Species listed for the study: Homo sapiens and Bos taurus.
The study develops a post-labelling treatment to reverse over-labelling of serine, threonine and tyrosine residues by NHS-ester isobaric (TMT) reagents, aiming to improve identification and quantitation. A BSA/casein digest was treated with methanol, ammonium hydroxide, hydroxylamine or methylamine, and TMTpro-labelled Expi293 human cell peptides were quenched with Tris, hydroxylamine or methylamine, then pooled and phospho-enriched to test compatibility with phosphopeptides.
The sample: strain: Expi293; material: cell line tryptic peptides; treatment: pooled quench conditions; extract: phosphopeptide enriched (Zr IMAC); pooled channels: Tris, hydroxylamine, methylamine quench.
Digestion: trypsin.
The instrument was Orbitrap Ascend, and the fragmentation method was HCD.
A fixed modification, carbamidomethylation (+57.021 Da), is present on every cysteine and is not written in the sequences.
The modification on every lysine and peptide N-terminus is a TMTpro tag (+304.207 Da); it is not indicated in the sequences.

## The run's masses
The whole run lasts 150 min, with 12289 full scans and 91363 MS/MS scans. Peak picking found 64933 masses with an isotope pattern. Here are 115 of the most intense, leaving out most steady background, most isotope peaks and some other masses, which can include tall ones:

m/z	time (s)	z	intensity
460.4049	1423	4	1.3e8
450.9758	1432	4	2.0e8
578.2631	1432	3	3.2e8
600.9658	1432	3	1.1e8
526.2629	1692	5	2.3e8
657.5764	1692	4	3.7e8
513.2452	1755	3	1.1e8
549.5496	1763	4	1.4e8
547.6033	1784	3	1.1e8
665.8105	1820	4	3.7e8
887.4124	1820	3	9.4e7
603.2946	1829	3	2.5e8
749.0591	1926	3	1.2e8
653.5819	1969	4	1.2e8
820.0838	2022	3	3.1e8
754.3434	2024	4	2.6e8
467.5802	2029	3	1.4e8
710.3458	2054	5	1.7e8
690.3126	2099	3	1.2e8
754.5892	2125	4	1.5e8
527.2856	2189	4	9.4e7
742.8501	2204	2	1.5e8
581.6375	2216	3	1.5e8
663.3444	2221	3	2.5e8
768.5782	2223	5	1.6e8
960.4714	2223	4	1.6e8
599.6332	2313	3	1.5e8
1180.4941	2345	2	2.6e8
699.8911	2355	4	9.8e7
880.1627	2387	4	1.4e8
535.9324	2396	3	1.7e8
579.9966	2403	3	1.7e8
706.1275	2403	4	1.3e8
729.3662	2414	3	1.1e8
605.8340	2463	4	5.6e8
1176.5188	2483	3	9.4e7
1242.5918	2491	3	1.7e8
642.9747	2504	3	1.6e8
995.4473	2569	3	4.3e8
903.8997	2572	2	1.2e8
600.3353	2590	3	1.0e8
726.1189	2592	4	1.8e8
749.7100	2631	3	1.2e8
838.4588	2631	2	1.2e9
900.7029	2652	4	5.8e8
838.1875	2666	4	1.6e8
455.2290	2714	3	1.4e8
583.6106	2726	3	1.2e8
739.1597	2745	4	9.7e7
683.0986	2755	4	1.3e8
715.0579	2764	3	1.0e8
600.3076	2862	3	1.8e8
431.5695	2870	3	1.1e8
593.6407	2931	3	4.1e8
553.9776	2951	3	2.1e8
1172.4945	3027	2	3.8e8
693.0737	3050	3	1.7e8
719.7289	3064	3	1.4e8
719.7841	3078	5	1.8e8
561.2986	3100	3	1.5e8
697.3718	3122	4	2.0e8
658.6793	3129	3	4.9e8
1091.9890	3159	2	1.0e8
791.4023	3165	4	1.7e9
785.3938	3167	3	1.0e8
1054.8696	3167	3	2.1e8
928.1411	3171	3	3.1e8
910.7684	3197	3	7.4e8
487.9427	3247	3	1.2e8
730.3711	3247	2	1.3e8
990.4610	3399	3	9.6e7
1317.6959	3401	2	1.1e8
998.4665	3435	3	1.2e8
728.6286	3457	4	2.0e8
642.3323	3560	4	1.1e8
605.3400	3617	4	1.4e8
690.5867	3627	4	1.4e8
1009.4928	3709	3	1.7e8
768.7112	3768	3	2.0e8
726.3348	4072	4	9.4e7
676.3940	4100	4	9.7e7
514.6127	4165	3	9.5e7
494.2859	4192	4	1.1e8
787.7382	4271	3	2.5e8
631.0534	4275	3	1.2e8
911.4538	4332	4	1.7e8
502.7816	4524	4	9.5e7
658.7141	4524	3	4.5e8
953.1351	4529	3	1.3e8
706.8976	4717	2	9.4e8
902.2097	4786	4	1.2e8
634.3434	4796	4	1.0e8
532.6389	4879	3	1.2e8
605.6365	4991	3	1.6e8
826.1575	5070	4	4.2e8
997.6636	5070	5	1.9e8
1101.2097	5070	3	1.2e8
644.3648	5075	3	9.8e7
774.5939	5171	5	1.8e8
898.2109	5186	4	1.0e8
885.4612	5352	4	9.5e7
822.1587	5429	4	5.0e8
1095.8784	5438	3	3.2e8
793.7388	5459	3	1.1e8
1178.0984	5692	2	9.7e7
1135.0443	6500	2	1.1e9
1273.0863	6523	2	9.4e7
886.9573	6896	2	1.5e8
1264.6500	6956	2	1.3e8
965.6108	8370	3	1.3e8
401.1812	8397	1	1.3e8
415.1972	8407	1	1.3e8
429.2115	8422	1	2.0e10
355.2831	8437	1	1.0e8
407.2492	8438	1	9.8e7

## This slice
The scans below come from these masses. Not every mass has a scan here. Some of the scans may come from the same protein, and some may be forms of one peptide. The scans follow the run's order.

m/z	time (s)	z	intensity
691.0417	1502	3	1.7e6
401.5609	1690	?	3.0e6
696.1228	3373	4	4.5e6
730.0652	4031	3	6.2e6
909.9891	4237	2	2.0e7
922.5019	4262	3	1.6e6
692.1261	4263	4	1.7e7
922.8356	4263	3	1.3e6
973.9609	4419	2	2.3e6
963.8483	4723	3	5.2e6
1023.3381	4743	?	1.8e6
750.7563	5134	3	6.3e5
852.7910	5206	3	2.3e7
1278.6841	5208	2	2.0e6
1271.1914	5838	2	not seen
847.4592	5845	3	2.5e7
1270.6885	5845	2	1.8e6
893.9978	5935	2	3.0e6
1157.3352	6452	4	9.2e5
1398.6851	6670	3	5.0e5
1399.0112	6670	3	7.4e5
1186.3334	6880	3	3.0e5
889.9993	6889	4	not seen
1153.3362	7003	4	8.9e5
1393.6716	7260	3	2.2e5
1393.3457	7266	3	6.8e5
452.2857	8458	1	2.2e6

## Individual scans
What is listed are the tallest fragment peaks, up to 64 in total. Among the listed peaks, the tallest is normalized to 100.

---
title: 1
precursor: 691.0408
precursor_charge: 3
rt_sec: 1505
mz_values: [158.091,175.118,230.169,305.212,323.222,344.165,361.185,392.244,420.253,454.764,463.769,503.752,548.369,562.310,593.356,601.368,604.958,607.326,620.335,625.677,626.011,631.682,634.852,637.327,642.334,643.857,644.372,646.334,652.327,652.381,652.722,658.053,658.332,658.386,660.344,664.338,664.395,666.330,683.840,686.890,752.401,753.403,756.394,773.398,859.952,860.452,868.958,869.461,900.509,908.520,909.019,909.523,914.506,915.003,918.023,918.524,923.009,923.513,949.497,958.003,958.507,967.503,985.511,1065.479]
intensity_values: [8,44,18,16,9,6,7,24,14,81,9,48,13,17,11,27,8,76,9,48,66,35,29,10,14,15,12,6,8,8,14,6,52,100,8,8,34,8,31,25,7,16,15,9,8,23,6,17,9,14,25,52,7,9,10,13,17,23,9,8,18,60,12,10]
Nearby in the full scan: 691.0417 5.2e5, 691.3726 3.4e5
Assignments: y1 175.118, y8 756.394, y11^2+ 686.890, b6^2+ 658.386, y1-NH3 158.091, b3-H3PO4 601.368, intact tag 305.212
Peptide candidates:
1) RAS(+79.97)PSKPASAPASR 0.55
2) RASPS(+79.97)KPASAPASR 0.05
3) another sequence or form 0.40
The site of the modification is ambiguous.
Source protein: Microtubule-associated protein 4 (MAP4, P27816), if the peptide is right

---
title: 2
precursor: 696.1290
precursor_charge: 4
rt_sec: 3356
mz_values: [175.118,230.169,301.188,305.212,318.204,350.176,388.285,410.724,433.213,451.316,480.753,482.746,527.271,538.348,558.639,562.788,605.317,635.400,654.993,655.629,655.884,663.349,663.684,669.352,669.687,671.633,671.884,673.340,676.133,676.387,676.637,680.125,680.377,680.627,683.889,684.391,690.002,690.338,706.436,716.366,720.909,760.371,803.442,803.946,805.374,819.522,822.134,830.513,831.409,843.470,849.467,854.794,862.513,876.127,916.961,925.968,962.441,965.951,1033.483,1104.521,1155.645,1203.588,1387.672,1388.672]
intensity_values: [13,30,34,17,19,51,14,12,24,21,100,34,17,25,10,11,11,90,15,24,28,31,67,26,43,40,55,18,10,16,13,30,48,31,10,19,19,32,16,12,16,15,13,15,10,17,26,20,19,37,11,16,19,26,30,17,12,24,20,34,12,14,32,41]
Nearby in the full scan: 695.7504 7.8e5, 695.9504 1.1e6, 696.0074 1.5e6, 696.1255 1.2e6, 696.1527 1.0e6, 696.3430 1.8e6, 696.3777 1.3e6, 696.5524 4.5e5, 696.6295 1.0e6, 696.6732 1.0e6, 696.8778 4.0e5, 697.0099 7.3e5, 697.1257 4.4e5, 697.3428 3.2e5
Assignments: y1 451.316, y2 538.348, y3 635.400, y3^2+ 318.204, y4 706.436, y5 819.522, y10^2+ 862.513, b4^2+ 410.724, b11^3+ 654.993, b13^3+ 716.366, y10-CH4SO^2+ 830.513, b6-H3PO4^2+ 480.753, prec-H3PO4^4+ 671.633, prec-CH4SO^4+ 680.125, intact tag 305.212, prec-H3PO4^4+ M+1 671.884, prec-CH4SO^4+ M+1 680.377, prec-CH4SO^4+ M+2 680.627
Peptide candidates:
1) ETERAS(+79.97)PIKM(+15.99)DLAPSK 0.90
Source protein: Microtubule-associated protein 4 (MAP4, P27816)

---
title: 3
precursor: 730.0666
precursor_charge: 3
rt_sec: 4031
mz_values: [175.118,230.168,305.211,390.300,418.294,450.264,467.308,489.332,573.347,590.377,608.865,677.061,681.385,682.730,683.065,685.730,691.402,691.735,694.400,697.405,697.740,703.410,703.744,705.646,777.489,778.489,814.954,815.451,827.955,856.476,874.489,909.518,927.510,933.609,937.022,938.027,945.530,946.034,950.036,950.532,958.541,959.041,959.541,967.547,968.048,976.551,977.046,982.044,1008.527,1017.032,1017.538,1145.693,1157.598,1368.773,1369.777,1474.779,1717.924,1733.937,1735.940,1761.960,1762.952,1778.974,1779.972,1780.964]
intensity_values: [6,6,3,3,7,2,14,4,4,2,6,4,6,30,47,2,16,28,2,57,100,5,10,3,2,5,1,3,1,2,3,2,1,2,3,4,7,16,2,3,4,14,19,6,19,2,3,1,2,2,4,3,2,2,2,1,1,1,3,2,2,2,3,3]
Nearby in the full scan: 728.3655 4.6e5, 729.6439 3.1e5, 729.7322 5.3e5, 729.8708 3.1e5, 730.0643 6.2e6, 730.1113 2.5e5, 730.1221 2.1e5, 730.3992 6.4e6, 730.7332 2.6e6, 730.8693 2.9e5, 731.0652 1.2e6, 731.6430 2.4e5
Assignments: y1 175.118, y5 933.609, y5^2+ 467.308, y7 1145.693, y7^2+ 573.347, y8^2+ 608.865, b1 418.294, b2 489.332, b3 590.377, b6-H3PO4 874.489, b7-H3PO4 945.530, b9-H3PO4 1157.598, b13-H3PO4^2+ 958.541, a1 390.300, prec-H3PO4^3+ 697.405, intact tag 305.211, prec-H3PO4^3+ M+1 697.740
Peptide candidates:
1) LATNTS(+79.97)APDLKNVR 0.70
2) LATNT(+79.97)SAPDLKNVR 0.25
The site of the modification is ambiguous.
Source protein: Microtubule-associated protein 4 (MAP4, P27816)

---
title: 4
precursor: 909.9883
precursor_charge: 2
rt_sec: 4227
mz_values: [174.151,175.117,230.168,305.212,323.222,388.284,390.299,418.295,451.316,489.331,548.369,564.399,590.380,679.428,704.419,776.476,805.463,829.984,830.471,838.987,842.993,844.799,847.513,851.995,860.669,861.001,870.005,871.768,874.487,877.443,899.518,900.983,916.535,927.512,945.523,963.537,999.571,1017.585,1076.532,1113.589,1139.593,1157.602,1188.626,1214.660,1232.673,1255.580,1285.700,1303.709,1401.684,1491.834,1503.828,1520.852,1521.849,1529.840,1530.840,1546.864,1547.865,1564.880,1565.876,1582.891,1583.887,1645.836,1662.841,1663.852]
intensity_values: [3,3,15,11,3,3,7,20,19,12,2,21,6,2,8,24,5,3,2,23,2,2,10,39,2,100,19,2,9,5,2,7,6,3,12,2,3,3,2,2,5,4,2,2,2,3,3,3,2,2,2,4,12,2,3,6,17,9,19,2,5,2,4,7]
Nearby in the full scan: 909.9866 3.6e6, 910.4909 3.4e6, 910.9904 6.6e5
Assignments: y1 451.316, y2 564.399, y3 679.428, y4 776.476, y5 847.513, y10 1401.684, b1 418.295, b2 489.331, b3 590.380, b4 704.419, b5 805.463, b9 1255.580, y6-H3PO4 916.535, y7-H3PO4 1017.585, y9-H3PO4 1232.673, y10-H3PO4 1303.709, b6-H3PO4 874.487, b7-H3PO4 945.523, b9-H3PO4 1157.602, a1 390.299, prec-H3PO4^2+ 861.001, prec-H2O^2+ 900.983, intact tag 305.212
Peptide candidates:
1) LATNTS(+79.97)APDLK 0.99
Source protein: Microtubule-associated protein 4 (MAP4, P27816)

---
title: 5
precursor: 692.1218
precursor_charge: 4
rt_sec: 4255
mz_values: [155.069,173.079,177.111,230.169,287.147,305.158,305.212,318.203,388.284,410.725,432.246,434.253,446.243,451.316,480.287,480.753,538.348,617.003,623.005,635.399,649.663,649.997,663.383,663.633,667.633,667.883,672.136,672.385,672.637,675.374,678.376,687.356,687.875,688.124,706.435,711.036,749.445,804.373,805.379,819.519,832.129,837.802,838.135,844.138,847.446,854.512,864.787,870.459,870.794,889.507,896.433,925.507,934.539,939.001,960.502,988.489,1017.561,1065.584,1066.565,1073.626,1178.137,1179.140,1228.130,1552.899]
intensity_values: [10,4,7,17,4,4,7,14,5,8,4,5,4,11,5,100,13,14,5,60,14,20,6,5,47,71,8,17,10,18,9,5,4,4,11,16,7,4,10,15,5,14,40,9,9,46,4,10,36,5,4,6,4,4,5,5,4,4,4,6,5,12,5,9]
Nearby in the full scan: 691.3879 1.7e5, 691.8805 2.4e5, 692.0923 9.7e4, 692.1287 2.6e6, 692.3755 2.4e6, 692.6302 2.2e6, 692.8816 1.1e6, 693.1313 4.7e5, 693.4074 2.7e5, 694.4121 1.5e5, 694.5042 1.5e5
Against scan 2, the neutral mass is about 16.03 Da lighter. The peaks in common include that scan's b4^2+, y1, y2, y3, y3^2+, y4 and y5. Shifted by that mass, divided by the ion's charge: scan 2's b11^3+ to 649.663, b13^3+ to 711.036, y10^2+ to 854.512.
Assignments: y1 451.316, y2 538.348, y3 635.399, y3^2+ 318.203, y4 706.435, y5 819.519, y6 934.539, y7 1065.584, y8^2+ 749.445, y10^2+ 854.512, b1 434.253, b4^2+ 410.725, b5^2+ 446.243, b11^3+ 649.663, b12^3+ 687.356, b13^3+ 711.036, b6-H3PO4 960.502, b6-H3PO4^2+ 480.753, prec-H3PO4^4+ 667.633, prec-NH3^4+ 687.875, int PIKMD 889.507, intact tag 305.212, b11^3+ M+1 649.997, prec-H3PO4^4+ M+1 667.883, prec-NH3^4+ M+1 688.124
Peptide candidates:
1) ETERAS(+79.97)PIKMDLAPSK 0.99
Source protein: Microtubule-associated protein 4 (MAP4, P27816)

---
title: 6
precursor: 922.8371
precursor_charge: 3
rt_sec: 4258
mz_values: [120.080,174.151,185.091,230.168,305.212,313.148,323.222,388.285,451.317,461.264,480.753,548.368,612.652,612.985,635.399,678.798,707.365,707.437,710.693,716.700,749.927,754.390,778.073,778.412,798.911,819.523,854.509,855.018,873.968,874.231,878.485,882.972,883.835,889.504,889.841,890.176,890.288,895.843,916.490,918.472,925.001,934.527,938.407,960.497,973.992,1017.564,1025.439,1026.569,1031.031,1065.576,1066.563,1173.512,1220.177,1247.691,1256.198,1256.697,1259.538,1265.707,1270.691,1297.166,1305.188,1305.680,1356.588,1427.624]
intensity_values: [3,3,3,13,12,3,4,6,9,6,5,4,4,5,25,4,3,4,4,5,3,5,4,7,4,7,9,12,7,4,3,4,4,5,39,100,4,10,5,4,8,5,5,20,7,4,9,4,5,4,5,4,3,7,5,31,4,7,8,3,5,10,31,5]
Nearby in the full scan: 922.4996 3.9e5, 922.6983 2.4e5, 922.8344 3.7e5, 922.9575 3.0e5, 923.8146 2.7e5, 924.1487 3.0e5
Assignments: y1 451.317, y3 635.399, y5 819.523, y7 1065.576, y10^2+ 854.509, b10^2+ 916.490, b11^2+ 973.992, b6-H3PO4 960.497, b6-H3PO4^2+ 480.753, b11-H3PO4^2+ 925.001, prec-H3PO4^3+ 889.841, int PIKMD 889.504, intact tag 305.212, y10^2+ M+1 855.018, prec-H3PO4^3+ M+1 890.176
Peptide candidates:
1) ETERAS(+79.97)PIKMDLAPSK with an M+1 precursor 0.70
2) ET(+79.97)ERASPIKMDLAPSK with an M+1 precursor 0.05
3) another sequence or form 0.25
The site of the modification is ambiguous.
Source protein: Microtubule-associated protein 4 (MAP4, P27816), if the peptide is right

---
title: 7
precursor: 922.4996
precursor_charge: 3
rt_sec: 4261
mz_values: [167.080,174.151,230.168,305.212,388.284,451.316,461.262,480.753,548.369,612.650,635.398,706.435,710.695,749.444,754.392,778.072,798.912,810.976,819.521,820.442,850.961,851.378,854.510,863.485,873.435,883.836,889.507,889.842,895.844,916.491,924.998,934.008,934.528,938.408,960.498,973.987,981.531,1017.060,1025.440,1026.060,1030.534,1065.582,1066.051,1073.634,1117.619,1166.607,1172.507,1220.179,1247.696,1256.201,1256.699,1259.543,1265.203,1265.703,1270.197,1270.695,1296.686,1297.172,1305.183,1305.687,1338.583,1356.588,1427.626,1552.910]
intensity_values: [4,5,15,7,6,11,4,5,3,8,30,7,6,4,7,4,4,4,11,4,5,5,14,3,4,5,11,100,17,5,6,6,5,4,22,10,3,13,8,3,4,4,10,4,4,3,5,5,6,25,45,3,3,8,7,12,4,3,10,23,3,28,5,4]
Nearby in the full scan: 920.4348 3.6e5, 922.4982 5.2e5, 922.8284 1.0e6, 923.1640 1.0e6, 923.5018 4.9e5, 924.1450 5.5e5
The same neutral mass as scan 5, at another charge and at about the same time. Recurring here: scan 5's y1, y3, y4, y5, y7, y8^2+ and y10^2+.
Assignments: y1 451.316, y3 635.398, y4 706.435, y5 819.521, y7 1065.582, y8^2+ 749.444, y10^2+ 854.510, b4 820.442, b9^2+ 850.961, b11^2+ 973.987, b12^2+ 1030.534, b13^2+ 1066.051, b6-H3PO4 960.498, b6-H3PO4^2+ 480.753, b11-H3PO4^2+ 924.998, b12-H3PO4^2+ 981.531, b13-H3PO4^2+ 1017.060, prec-H3PO4^3+ 889.842, int PIKMD 889.507, intact tag 305.212
Peptide candidates:
1) ETERAS(+79.97)PIKMDLAPSK 0.98
Source protein: Microtubule-associated protein 4 (MAP4, P27816)

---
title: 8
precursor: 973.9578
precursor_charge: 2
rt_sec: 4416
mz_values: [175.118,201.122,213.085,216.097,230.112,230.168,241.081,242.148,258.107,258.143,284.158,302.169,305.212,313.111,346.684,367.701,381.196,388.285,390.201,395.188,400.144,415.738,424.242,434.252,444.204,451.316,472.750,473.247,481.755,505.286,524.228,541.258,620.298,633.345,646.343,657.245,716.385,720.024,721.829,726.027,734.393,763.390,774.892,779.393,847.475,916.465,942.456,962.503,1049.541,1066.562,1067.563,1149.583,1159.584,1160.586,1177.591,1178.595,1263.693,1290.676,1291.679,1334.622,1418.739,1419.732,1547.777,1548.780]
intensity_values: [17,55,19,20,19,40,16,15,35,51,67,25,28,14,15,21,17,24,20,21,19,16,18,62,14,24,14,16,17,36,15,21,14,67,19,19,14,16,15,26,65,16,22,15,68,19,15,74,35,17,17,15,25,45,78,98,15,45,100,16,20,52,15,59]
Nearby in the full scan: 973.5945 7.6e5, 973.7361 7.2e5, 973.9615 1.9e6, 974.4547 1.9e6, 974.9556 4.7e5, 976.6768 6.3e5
Assignments: y3 400.144, y5 657.245, b1 434.252, b2 505.286, b3 633.345, b4 734.393, b5 847.475, b6 962.503, b7 1049.541, b8 1177.591, b9 1290.676, b10 1418.739, b11 1547.777, y2-H3PO4 201.122, y3-H3PO4 302.169, b4-H2O 716.385, b8-H2O 1159.584, int LDSQ 444.204, intact tag 305.212, b8 M+1 1178.595
Peptide candidates:
1) EAQTLDSQIQETS(+79.97)I 0.90
2) EAQTLDSQIQET(+79.97)SI 0.05
The site of the modification is ambiguous.
Source protein: Microtubule-associated protein 4 (MAP4, P27816)

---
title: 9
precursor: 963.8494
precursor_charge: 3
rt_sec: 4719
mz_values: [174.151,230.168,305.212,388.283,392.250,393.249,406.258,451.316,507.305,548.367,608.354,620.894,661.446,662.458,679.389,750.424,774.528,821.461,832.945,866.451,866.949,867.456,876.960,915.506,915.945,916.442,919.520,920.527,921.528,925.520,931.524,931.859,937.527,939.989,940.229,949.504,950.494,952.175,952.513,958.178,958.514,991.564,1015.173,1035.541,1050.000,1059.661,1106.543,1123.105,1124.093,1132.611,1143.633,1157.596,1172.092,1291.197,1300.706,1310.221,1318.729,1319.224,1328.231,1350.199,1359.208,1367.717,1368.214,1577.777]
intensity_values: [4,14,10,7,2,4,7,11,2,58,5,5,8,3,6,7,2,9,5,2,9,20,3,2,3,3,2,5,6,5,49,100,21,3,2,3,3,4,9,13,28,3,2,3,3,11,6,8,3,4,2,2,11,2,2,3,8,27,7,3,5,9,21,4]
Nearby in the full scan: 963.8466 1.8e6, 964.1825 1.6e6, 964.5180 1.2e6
Assignments: y1 451.316, y2 548.367, y3 661.446, y4 774.528, y7 1059.661, b1 406.258, b2 507.305, b3 608.354, b4 679.389, b5 750.424, b6 821.461, b7 920.527, b8 991.564, b16^2+ 915.945, b16-H3PO4^2+ 866.949, b19-NH3^2+ 1050.000, b20-NH3^2+ 1106.543, prec-NH3^3+ 958.178, intact tag 305.212, b16^2+ M+1 916.442, prec-NH3^3+ M+1 958.514
Peptide candidates:
1) TTTAAAVASTGPSSRS(+79.97)PSTLLPK 0.60
2) TTTAAAVAS(+79.97)TGPSSRSPSTLLPK 0.15
3) TTTAAAVASTGPSS(+79.97)RSPSTLLPK 0.10
4) TTTAAAVASTGPS(+79.97)SRSPSTLLPK 0.10
The site of the modification is ambiguous.
Source protein: Microtubule-associated protein 4 (MAP4, P27816)

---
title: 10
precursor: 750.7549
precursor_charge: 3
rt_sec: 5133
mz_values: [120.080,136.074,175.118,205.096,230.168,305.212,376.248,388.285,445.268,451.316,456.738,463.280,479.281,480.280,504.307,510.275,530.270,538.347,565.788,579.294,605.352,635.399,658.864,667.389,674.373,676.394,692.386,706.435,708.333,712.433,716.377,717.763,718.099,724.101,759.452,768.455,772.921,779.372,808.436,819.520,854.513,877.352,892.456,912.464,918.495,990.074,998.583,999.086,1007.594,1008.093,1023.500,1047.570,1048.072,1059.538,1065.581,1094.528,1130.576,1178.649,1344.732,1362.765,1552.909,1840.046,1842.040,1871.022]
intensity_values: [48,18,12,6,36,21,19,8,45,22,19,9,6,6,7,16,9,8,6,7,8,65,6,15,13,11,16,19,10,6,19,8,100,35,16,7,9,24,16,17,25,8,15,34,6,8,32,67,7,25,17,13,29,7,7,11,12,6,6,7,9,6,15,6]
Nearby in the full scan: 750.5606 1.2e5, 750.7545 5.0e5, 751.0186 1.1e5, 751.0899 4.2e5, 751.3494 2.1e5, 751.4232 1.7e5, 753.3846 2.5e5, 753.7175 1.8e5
Compared with scan 5, this peptide measures about 515.22 Da lighter. Shared peaks include that scan's y1, y2, y3, y4, y5, y7 and y10^2+.
Assignments: y1 451.316, y2 538.347, y3 635.399, y4 706.435, y5 819.520, y7 1065.581, y10^2+ 854.513, b1 376.248, b6^2+ 658.864, b7^2+ 716.377, b8^2+ 772.921, b9^2+ 808.436, y7-H2O 1047.570, b2-H3PO4 445.268, b7-H3PO4^2+ 667.389, b9-H3PO4^2+ 759.452, prec-H3PO4^3+ 718.099, intact tag 305.212
Peptide candidates:
1) AS(+79.97)PIKMDLAPSK 0.99
Source protein: Microtubule-associated protein 4 (MAP4, P27816)

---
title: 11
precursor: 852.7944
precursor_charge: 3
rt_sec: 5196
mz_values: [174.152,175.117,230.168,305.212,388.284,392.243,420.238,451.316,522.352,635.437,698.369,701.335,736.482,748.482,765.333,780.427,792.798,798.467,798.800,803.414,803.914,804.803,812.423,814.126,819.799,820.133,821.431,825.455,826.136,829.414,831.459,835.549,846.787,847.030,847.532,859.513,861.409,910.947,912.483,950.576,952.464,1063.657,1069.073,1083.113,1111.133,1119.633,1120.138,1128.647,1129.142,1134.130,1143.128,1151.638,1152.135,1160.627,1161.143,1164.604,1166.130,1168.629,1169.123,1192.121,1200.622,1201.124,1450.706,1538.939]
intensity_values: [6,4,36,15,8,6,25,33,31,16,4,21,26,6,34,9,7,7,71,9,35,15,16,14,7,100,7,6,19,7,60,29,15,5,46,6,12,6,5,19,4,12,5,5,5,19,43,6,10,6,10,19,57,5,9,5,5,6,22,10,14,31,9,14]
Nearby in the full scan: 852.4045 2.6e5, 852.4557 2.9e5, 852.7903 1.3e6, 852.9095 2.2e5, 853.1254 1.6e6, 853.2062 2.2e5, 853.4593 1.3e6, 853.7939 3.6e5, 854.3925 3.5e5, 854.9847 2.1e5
Assignments: y1 451.316, y2 522.352, y3 635.437, y4 736.482, y5 835.549, y6 950.576, y7 1063.657, y8^2+ 748.482, y10^2+ 847.532, y13^2+ 1069.073, b1 420.238, b9^2+ 861.409, b10^2+ 910.947, b4-H3PO4 765.333, b7-H3PO4^2+ 698.369, b9-H3PO4^2+ 812.423, b11-H3PO4^2+ 912.483, b11-H2O^2+ 952.464, a1 392.243, prec-H3PO4^3+ 820.133, prec-CH4SO^3+ 831.459, prec-H2O^3+ 846.787, int PTKLD 859.513, intact tag 305.212
Peptide candidates:
1) DM(+15.99)ES(+79.97)PTKLDVTLAK 0.99
Source protein: Microtubule-associated protein 4 (MAP4, P27816)

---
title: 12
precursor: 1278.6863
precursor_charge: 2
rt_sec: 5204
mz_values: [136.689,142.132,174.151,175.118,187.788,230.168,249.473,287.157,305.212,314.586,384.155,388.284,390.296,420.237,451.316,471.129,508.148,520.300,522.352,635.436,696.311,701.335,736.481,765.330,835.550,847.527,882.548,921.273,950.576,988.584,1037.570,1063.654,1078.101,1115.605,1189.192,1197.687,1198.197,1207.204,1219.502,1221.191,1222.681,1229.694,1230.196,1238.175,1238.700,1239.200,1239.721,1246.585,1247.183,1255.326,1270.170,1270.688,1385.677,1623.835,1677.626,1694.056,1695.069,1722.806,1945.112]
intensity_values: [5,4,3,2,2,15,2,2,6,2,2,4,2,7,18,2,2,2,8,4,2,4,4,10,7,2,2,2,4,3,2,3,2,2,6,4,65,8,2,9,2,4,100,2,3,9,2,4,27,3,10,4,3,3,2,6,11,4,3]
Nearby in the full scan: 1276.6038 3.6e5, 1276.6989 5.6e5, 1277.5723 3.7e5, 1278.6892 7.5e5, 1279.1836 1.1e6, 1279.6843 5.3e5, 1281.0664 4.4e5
Same neutral mass as scan 11, in a different charge state and at about the same time. Shared peaks include scan 11's y1, y2, y3, y4, y5, y6, y7 and y10^2+.
Assignments: y1 451.316, y2 522.352, y3 635.436, y4 736.481, y5 835.550, y6 950.576, y7 1063.654, y10 1694.056, y10^2+ 847.527, b1 420.237, b3 696.311, b4-H3PO4 765.330, b9-H3PO4 1623.835, prec-H3PO4^2+ 1229.694, prec-NH3^2+ 1270.170, intact tag 305.212, y10 M+1 1695.069
Peptide candidates:
1) DM(+15.99)ES(+79.97)PTKLDVTLAK 0.99
Source protein: Microtubule-associated protein 4 (MAP4, P27816)

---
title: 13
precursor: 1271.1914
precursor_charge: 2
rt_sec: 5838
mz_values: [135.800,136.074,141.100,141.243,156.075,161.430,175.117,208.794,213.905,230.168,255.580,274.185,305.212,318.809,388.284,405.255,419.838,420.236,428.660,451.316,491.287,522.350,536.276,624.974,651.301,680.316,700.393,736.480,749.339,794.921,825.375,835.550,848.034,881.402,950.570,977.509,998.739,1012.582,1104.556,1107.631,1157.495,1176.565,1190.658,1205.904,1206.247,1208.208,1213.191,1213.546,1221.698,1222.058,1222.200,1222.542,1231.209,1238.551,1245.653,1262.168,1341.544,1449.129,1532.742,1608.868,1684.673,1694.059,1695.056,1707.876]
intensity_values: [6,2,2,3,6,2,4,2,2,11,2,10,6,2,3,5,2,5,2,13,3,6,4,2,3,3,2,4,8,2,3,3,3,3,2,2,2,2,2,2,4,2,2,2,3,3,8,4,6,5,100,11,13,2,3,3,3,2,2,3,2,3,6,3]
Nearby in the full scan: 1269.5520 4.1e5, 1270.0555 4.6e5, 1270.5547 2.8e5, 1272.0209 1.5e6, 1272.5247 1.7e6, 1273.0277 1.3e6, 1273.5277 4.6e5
Assignments: y1 451.316, y2 522.350, y4 736.480, y5 835.550, y6 950.570, y10 1694.059, b1 420.236, b3 680.316, b4-H3PO4 749.339, prec-H3PO4^2+ 1221.698, prec-NH3^2+ 1262.168, intact tag 305.212, prec-H3PO4^2+ M+1 1222.200, y10 M+1 1695.056
Peptide candidates:
1) DMES(+79.97)PTKLDVTLAK with an M+1 precursor 0.95
Source protein: Microtubule-associated protein 4 (MAP4, P27816)

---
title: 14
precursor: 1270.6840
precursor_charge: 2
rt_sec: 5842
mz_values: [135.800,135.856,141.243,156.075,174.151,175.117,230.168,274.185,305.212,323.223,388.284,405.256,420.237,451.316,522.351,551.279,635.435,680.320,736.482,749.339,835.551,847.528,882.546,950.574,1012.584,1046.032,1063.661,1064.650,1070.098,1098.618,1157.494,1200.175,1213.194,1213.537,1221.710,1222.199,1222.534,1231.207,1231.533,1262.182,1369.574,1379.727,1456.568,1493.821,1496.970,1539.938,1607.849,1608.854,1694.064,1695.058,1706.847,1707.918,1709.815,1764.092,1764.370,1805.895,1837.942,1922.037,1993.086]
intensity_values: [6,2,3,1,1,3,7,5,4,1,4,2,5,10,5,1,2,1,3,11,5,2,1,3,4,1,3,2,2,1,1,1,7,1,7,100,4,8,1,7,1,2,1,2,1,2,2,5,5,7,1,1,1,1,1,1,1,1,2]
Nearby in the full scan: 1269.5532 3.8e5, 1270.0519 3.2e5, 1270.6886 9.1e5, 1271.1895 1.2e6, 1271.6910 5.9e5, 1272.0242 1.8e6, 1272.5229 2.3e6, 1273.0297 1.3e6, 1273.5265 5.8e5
Against scan 12, the neutral mass is about 16.00 Da lighter. Recurring here: that scan's y2, y3, y4, y5, y6, y7, y10 and y10^2+. Moved by the same mass: scan 12's b3 to 680.320.
Assignments: y1 451.316, y2 522.351, y3 635.435, y4 736.482, y5 835.551, y6 950.574, y7 1063.661, y10 1694.064, y10^2+ 847.528, b1 420.237, b2 551.279, b3 680.320, b4-H3PO4 749.339, b7-H3PO4 1379.727, b9-H3PO4 1607.849, prec-H3PO4^2+ 1221.710, prec-NH3^2+ 1262.182, intact tag 305.212, b9-H3PO4 M+1 1608.854, y10 M+1 1695.058
Peptide candidates:
1) DMES(+79.97)PTKLDVTLAK 0.99
Source protein: Microtubule-associated protein 4 (MAP4, P27816)

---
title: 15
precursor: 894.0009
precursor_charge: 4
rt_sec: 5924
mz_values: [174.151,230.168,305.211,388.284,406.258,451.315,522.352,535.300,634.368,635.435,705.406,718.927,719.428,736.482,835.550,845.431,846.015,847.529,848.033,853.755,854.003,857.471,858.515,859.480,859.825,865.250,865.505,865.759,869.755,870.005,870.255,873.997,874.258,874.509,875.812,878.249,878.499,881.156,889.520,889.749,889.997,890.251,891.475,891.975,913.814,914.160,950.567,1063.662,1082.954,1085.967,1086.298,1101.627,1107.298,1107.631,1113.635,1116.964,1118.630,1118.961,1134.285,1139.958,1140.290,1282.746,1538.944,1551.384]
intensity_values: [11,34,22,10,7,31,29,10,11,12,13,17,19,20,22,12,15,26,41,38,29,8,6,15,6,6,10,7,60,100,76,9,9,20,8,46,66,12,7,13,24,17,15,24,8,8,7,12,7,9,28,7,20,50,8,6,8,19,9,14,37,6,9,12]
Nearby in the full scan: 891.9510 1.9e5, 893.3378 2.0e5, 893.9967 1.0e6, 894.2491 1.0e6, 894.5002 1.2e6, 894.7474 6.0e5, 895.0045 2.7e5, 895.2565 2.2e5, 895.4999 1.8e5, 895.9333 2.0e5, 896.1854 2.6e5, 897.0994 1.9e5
Relative to scan 11, this peptide measures about 1016.61 Da heavier. Recurring here: that scan's y1, y2, y3, y4, y5, y6, y7 and y10^2+.
Assignments: y1 451.315, y2 522.352, y3 635.435, y4 736.482, y5 835.550, y6 950.567, y7 1063.662, y10^2+ 847.529, b1 406.258, b2 535.300, b3 634.368, b4 705.406, b6 889.520, b8^2+ 718.927, b11-H3PO4^2+ 891.475, prec-NH3^4+ 889.749, intact tag 305.211, b8^2+ M+1 719.428, y10^2+ M+1 848.033, prec-NH3^4+ M+1 889.997, prec-NH3^4+ M+2 890.251, b11-H3PO4^2+ M+1 891.975
Peptide candidates:
1) TEVALAKDM(+15.99)ES(+79.97)PTKLDVTLAK 0.99
Source protein: Microtubule-associated protein 4 (MAP4, P27816)

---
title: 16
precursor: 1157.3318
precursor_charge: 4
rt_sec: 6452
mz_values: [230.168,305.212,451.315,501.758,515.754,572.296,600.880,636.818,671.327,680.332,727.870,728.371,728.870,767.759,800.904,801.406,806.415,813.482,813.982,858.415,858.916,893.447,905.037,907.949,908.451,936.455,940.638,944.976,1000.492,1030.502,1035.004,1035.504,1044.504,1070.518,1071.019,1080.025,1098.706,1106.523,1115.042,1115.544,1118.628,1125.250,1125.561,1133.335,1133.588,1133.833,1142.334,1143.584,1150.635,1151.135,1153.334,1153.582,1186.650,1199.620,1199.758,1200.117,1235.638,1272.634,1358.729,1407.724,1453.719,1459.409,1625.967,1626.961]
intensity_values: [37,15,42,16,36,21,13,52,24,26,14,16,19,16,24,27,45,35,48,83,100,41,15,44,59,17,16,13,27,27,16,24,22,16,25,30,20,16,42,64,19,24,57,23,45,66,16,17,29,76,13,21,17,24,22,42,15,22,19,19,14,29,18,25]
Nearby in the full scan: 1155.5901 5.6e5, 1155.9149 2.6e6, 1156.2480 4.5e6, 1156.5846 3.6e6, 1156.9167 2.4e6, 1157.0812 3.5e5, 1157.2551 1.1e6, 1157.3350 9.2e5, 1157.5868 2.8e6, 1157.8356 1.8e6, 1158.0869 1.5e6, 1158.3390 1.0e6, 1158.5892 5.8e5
Assignments: y1 451.315, y3 940.638, y5 1098.706, y6 1199.758, y10 1625.967, y10^2+ 813.482, y16^2+ 1199.620, b5 806.415, b6 893.447, b7 1030.502, b7^2+ 515.754, b8 1143.584, b8^2+ 572.296, b9 1272.634, b9^2+ 636.818, b10^2+ 680.332, b12^2+ 800.904, b13^2+ 858.415, b14^2+ 907.949, b15^2+ 936.455, b16^2+ 1000.492, b19^2+ 1115.042, y16-H3PO4^2+ 1150.635, b10-H2O^2+ 671.327, b11-H2O^2+ 727.870, b17-H2O^2+ 1035.004, b18-H2O^2+ 1070.518, b18-NH3^2+ 1071.019, b19-NH3^2+ 1106.523, intact tag 305.212, b11-H2O^2+ M+1 728.371, b11-H2O^2+ M+2 728.870, b12^2+ M+1 801.406, y10^2+ M+1 813.982, b13^2+ M+1 858.916, b14^2+ M+1 908.451, b17-H2O^2+ M+1 1035.504, b19^2+ M+1 1115.544, y16-H3PO4^2+ M+1 1151.135, y16^2+ M+1 1200.117, y10 M+1 1626.961
Peptide candidates:
1) GISEDSHLESLQDVGQSAAPTFM(+15.99)IS(+79.97)PETVTGTGKK 0.90
2) GISEDSHLESLQDVGQSAAPT(+79.97)FM(+15.99)ISPETVTGTGKK 0.05
The site of the modification is ambiguous.
Source protein: Microtubule-associated protein 4 (MAP4, P27816)

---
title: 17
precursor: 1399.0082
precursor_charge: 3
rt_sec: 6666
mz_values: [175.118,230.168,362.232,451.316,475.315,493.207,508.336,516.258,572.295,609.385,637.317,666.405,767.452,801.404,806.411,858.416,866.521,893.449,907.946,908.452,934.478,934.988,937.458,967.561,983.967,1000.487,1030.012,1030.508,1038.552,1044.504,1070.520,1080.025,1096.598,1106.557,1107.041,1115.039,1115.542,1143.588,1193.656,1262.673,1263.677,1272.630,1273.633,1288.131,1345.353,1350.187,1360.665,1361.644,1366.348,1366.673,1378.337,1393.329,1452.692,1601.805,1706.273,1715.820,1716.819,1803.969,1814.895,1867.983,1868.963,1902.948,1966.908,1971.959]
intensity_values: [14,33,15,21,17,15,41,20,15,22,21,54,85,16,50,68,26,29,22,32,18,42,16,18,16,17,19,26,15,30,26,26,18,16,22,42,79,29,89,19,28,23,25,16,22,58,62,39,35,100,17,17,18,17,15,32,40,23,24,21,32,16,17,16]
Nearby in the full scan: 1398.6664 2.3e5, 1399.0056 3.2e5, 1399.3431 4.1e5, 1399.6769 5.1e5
Assignments: y1 451.316, y2 508.336, y3 609.385, y4 666.405, y5 767.452, y6 866.521, y7 967.561, y8 1096.598, y9 1193.656, y10 1360.665, y23^2+ 1361.644, b1 362.232, b2 475.315, b5 806.411, b6 893.449, b7 1030.508, b8 1143.588, b8^2+ 572.295, b9 1272.630, b13 1715.820, b13^2+ 858.416, b14 1814.895, b14^2+ 907.946, b16^2+ 1000.487, b19^2+ 1115.039, y10-H3PO4 1262.673, y15-H3PO4 1867.983, y15-H3PO4^2+ 934.478, y25-H2O^2+ 1452.692, b18-H2O^2+ 1070.520, int PTFM(+15.99) 493.207, b14^2+ M+1 908.452, y15-H3PO4^2+ M+1 934.988, b19^2+ M+1 1115.542, y10-H3PO4 M+1 1263.677, b9 M+1 1273.633, b13 M+1 1716.819
Peptide candidates:
1) GISEDSHLESLQDVGQSAAPTFM(+15.99)IS(+79.97)PETVTGTGK with an M+1 precursor 0.85
2) GISEDSHLESLQDVGQ(+0.98)SAAPTFM(+15.99)IS(+79.97)PETVTGTGK 0.10
Either deamidation, or the instrument picked a heavier isotope.
Source protein: Microtubule-associated protein 4 (MAP4, P27816)

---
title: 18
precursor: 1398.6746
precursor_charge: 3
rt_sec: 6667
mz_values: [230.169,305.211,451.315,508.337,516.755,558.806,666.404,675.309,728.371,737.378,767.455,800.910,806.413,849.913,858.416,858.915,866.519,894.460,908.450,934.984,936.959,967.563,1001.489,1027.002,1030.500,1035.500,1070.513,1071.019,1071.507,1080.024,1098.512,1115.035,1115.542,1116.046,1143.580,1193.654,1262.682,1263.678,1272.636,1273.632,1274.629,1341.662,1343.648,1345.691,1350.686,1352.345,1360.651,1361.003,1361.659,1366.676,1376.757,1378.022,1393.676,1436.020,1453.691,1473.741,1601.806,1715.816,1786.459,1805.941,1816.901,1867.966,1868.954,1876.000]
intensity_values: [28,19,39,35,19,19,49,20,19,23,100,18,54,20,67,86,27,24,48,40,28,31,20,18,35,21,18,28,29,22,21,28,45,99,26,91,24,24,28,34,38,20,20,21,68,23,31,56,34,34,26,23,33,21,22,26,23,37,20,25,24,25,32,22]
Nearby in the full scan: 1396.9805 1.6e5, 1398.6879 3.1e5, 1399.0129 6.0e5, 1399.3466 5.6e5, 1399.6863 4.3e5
Compared with scan 16, this peptide measures about 432.30 Da lighter. Recurring here: that scan's b5, b7, b8, b9, b12^2+, b13^2+, b19^2+ and y1. Shifted by that mass: that scan's y3 to 508.337 (y2 here), y5 to 666.404 (y4 here), y6 to 767.455 (y5 here), y10 to 1193.654 (y9 here).
Assignments: y1 451.315, y2 508.337, y4 666.404, y5 767.455, y6 866.519, y7 967.563, y9 1193.654, y10 1360.651, y11 1473.741, y11^2+ 737.378, y23^2+ 1361.659, b5 806.413, b7 1030.500, b8 1143.580, b9 1272.636, b12^2+ 800.910, b13 1715.816, b13^2+ 858.416, b19^2+ 1115.035, y10-H3PO4 1262.682, y10-NH3 1343.648, y11-H2O^2+ 728.371, y15-H3PO4 1867.966, b10-H2O 1341.662, b13-NH3^2+ 849.913, b17-NH3^2+ 1035.500, b18-H2O^2+ 1070.513, b18-NH3^2+ 1071.019, intact tag 305.211, b13^2+ M+1 858.915, b19^2+ M+1 1115.542, b19^2+ M+2 1116.046, y10-H3PO4 M+1 1263.678, b9 M+1 1273.632, b9 M+2 1274.629, y15-H3PO4 M+1 1868.954
Peptide candidates:
1) GISEDSHLESLQDVGQSAAPTFM(+15.99)IS(+79.97)PETVTGTGK 0.98
Source protein: Microtubule-associated protein 4 (MAP4, P27816)

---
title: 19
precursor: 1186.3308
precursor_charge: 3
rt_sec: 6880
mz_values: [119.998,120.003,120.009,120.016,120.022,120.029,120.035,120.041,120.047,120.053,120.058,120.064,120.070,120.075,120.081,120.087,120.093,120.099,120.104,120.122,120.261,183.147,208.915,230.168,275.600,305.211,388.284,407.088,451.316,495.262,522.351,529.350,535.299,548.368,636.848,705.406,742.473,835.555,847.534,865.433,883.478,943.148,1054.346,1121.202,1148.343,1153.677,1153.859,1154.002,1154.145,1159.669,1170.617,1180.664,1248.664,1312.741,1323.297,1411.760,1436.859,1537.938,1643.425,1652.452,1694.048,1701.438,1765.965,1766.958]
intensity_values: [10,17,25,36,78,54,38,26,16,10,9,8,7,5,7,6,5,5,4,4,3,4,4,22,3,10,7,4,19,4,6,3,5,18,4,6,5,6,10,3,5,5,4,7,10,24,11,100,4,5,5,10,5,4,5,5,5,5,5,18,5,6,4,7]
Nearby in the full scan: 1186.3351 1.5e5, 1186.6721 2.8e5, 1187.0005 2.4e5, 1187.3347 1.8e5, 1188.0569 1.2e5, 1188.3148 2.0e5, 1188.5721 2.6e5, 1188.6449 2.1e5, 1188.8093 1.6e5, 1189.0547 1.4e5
Against scan 15, the neutral mass is about 16.00 Da lighter. The peaks in common include scan 15's b2, b4, y1, y2, y5 and y10^2+.
Assignments: y1 451.316, y2 522.351, y5 835.555, y10 1694.048, y10^2+ 847.534, b2 535.299, b4 705.406, b8 1436.859, b11-H3PO4 1765.965, b11-H3PO4^2+ 883.478, b16-H3PO4^2+ 1312.741, prec-H3PO4^3+ 1153.677, prec-NH3^3+ 1180.664, intact tag 305.211, b11-H3PO4 M+1 1766.958
Peptide candidates:
1) TEVALAKDMES(+79.97)PTKLDVTLAK 0.90
Source protein: Microtubule-associated protein 4 (MAP4, P27816)

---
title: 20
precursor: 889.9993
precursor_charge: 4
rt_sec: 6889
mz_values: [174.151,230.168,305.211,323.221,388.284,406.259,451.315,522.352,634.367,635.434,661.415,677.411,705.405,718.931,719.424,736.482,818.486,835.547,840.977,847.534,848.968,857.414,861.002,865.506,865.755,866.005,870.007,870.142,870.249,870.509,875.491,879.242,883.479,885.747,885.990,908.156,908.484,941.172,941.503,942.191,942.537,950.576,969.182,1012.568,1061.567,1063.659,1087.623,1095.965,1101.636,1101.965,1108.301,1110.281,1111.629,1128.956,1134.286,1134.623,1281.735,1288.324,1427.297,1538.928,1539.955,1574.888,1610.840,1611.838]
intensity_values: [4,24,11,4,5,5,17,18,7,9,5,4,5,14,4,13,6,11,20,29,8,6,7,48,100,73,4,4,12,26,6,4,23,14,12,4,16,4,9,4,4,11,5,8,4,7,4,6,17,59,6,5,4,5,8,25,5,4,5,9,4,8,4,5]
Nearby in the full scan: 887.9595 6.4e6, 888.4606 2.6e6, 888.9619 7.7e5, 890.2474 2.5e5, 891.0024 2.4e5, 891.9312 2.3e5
The same neutral mass as scan 19, at another charge and at about the same time. Shared peaks include scan 19's b4, y1, y2, y5 and y10^2+.
Assignments: y1 451.315, y2 522.352, y3 635.434, y4 736.482, y5 835.547, y6 950.576, y7 1063.659, y10^2+ 847.534, b1 406.259, b3 634.367, b4 705.405, b5 818.486, b7^2+ 661.415, b8^2+ 718.931, b10^2+ 848.968, b16^3+ 908.156, b17^3+ 941.172, b11-H3PO4^2+ 883.479, a4 677.411, prec-H3PO4^4+ 865.506, prec-NH3^4+ 885.747, intact tag 305.211, prec-H3PO4^4+ M+1 865.755, prec-H3PO4^4+ M+2 866.005, prec-NH3^4+ M+1 885.990, b17^3+ M+1 941.503
Peptide candidates:
1) TEVALAKDMES(+79.97)PTKLDVTLAK 0.99
Source protein: Microtubule-associated protein 4 (MAP4, P27816)

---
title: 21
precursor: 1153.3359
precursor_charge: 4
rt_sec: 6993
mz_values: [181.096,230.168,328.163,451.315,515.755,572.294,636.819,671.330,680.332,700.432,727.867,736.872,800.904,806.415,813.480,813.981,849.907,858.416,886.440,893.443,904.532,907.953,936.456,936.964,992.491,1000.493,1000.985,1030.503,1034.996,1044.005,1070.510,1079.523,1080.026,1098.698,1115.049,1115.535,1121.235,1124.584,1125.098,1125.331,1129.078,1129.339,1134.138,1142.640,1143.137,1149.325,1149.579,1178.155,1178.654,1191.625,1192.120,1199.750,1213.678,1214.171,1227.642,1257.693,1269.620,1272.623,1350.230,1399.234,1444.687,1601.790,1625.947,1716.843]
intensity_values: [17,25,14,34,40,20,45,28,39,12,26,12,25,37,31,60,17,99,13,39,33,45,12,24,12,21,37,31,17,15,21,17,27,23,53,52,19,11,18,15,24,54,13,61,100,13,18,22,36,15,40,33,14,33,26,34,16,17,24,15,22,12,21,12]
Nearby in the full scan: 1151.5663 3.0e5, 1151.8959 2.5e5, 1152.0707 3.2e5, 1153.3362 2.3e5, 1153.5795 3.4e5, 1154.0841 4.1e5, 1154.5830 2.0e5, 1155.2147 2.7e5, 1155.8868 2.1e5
Relative to scan 16, this peptide measures about 15.98 Da lighter. Shared peaks include that scan's b15^2+, b16^2+, b19^2+, y1, y5, y6, y10 and y10^2+. Shifted by that mass, divided by the ion's charge: scan 16's y16^2+ to 1191.625.
Assignments: y1 451.315, y5 1098.698, y6 1199.750, y8^2+ 700.432, y10 1625.947, y10^2+ 813.480, y16^2+ 1191.625, b5 806.415, b6 893.443, b7 1030.503, b7^2+ 515.755, b8^2+ 572.294, b9 1272.623, b9^2+ 636.819, b10^2+ 680.332, b11^2+ 736.872, b12^2+ 800.904, b13^2+ 858.416, b14^2+ 907.953, b15^2+ 936.456, b16^2+ 1000.493, b17^2+ 1044.005, b18^2+ 1079.523, b19^2+ 1115.049, y12-H3PO4^2+ 904.532, y16-H3PO4^2+ 1142.640, y17-H3PO4^2+ 1178.155, y18-H3PO4^2+ 1213.678, b10-H2O^2+ 671.330, b11-H2O^2+ 727.867, b13-NH3^2+ 849.907, b17-H2O^2+ 1034.996, b18-H2O^2+ 1070.510, y10^2+ M+1 813.981, b15^2+ M+1 936.964, b18^2+ M+1 1080.026, y16-H3PO4^2+ M+1 1143.137, y17-H3PO4^2+ M+1 1178.654, y16^2+ M+1 1192.120, y18-H3PO4^2+ M+1 1214.171
Peptide candidates:
1) GISEDSHLESLQDVGQSAAPTFMIS(+79.97)PETVTGTGKK 0.98
Source protein: Microtubule-associated protein 4 (MAP4, P27816)

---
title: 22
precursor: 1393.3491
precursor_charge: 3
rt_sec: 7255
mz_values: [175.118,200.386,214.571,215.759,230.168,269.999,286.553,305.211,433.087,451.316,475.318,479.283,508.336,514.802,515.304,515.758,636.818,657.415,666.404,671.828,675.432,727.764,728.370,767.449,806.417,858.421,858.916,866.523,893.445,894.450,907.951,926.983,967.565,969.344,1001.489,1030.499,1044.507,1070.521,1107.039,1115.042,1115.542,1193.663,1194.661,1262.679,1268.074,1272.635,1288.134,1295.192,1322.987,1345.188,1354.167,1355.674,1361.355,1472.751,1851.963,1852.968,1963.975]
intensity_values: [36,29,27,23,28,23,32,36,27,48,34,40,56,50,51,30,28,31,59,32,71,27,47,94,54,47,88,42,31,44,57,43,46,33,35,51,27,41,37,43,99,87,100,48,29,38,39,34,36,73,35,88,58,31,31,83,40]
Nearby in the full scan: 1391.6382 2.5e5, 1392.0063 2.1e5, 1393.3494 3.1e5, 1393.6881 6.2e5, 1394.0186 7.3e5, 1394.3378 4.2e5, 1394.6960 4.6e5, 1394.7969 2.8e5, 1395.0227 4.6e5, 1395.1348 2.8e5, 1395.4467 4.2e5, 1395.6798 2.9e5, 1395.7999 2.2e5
Against scan 18, this peptide measures about 15.98 Da lighter. Recurring here: scan 18's b19^2+, y1, y2, y4, y5, y6, y7 and y9.
Assignments: y1 451.316, y2 508.336, y4 666.404, y5 767.449, y6 866.523, y7 967.565, y9 1193.663, b2 475.318, b5 806.417, b6 893.445, b7 1030.499, b7^2+ 515.758, b9 1272.635, b9^2+ 636.818, b11 1472.751, b13^2+ 858.421, b14^2+ 907.951, b19^2+ 1115.042, y10-H3PO4 1262.679, y10-H2O^2+ 671.828, y11-H2O^2+ 728.370, y15-H3PO4 1851.963, b18-H2O^2+ 1070.521, intact tag 305.211, b13^2+ M+1 858.916, b19^2+ M+1 1115.542, y9 M+1 1194.661
Peptide candidates:
1) GISEDSHLESLQDVGQSAAPTFMIS(+79.97)PETVTGTGK 0.98
Source protein: Microtubule-associated protein 4 (MAP4, P27816)

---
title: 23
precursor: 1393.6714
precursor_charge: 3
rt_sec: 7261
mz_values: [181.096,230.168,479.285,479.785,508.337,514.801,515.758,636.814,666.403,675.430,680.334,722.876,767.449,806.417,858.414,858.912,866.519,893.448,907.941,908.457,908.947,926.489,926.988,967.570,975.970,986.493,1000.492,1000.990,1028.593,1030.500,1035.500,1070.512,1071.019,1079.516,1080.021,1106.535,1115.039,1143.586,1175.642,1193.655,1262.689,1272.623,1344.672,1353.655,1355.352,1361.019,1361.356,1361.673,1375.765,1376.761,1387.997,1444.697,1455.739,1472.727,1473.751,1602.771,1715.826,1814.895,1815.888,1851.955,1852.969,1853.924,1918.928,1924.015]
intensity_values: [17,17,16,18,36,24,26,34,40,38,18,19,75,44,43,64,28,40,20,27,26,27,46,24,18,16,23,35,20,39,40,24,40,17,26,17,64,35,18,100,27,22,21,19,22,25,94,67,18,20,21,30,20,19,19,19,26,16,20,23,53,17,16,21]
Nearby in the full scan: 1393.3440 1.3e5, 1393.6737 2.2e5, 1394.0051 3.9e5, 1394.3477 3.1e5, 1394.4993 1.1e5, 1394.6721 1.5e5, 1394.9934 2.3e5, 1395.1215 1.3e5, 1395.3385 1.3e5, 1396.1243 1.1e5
Assignments: y2 508.337, y4 666.403, y5 767.449, y6 866.519, y7 967.570, y9 1193.655, y11 1473.751, y23^2+ 1353.655, b5 806.417, b6 893.448, b7 1030.500, b7^2+ 515.758, b8 1143.586, b9 1272.623, b9^2+ 636.814, b10^2+ 680.334, b11 1472.727, b13 1715.826, b13^2+ 858.414, b14 1814.895, b14^2+ 907.941, b16^2+ 1000.492, b18^2+ 1079.516, b19^2+ 1115.039, y9-H2O 1175.642, y10-H3PO4 1262.689, y11-H3PO4 1375.765, y11-H2O 1455.739, y15-H3PO4 1851.955, y15-H3PO4^2+ 926.489, y25-H2O^2+ 1444.697, b15-H2O 1853.924, b17-NH3^2+ 1035.500, b18-H2O^2+ 1070.512, b18-NH3^2+ 1071.019, b19-NH3^2+ 1106.535, b13^2+ M+1 858.912, y15-H3PO4^2+ M+1 926.988, b16^2+ M+1 1000.990, b18^2+ M+1 1080.021, y11-H3PO4 M+1 1376.761, b14 M+1 1815.888, y15-H3PO4 M+1 1852.969
Peptide candidates:
1) GISEDSHLESLQDVGQSAAPTFMIS(+79.97)PETVTGTGK with an M+1 precursor 0.98
Source protein: Microtubule-associated protein 4 (MAP4, P27816)

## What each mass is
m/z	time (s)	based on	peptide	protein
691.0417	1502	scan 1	RAS(+79.97)PSKPASAPASR (uncertain)	MAP4, if the peptide is right
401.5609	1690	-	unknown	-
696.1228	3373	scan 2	ETERAS(+79.97)PIKM(+15.99)DLAPSK	MAP4
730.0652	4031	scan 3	LATNTS(+79.97)APDLKNVR (site uncertain)	MAP4
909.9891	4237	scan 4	LATNTS(+79.97)APDLK	MAP4
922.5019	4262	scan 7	ETERAS(+79.97)PIKMDLAPSK	MAP4
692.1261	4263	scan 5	ETERAS(+79.97)PIKMDLAPSK	MAP4
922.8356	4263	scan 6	ETERAS(+79.97)PIKMDLAPSK with an M+1 precursor (uncertain)	MAP4, if the peptide is right
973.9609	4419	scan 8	EAQTLDSQIQETS(+79.97)I (site uncertain)	MAP4
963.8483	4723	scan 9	TTTAAAVASTGPSSRS(+79.97)PSTLLPK (site uncertain)	MAP4
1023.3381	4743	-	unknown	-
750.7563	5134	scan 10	AS(+79.97)PIKMDLAPSK	MAP4
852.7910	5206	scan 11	DM(+15.99)ES(+79.97)PTKLDVTLAK	MAP4
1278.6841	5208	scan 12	DM(+15.99)ES(+79.97)PTKLDVTLAK	MAP4
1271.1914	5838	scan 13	DMES(+79.97)PTKLDVTLAK with an M+1 precursor	MAP4
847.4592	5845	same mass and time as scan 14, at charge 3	DMES(+79.97)PTKLDVTLAK	MAP4
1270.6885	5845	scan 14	DMES(+79.97)PTKLDVTLAK	MAP4
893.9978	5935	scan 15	TEVALAKDM(+15.99)ES(+79.97)PTKLDVTLAK	MAP4
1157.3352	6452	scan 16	GISEDSHLESLQDVGQSAAPTFM(+15.99)IS(+79.97)PETVTGTGKK (site uncertain)	MAP4
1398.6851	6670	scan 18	GISEDSHLESLQDVGQSAAPTFM(+15.99)IS(+79.97)PETVTGTGK	MAP4
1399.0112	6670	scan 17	GISEDSHLESLQDVGQSAAPTFM(+15.99)IS(+79.97)PETVTGTGK with an M+1 precursor	MAP4
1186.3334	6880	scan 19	TEVALAKDMES(+79.97)PTKLDVTLAK	MAP4
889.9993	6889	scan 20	TEVALAKDMES(+79.97)PTKLDVTLAK	MAP4
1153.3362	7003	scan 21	GISEDSHLESLQDVGQSAAPTFMIS(+79.97)PETVTGTGKK	MAP4
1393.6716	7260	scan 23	GISEDSHLESLQDVGQSAAPTFMIS(+79.97)PETVTGTGK with an M+1 precursor	MAP4
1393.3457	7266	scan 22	GISEDSHLESLQDVGQSAAPTFMIS(+79.97)PETVTGTGK	MAP4
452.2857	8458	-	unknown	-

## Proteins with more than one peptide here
- Scans 2, 3, 4, 5, 7, 8, 9, 10, 11, 12, 13, 14, 15, 16, 17, 18, 19, 20, 21, 22 and 23: 10 peptides of Microtubule-associated protein 4 (MAP4, P27816). These scans cover residues 270-290, 353-368, 600-634, 810-832, 923-936 and 1139-1152 of its 1152 residues. Scans 1 and 6 may belong here too.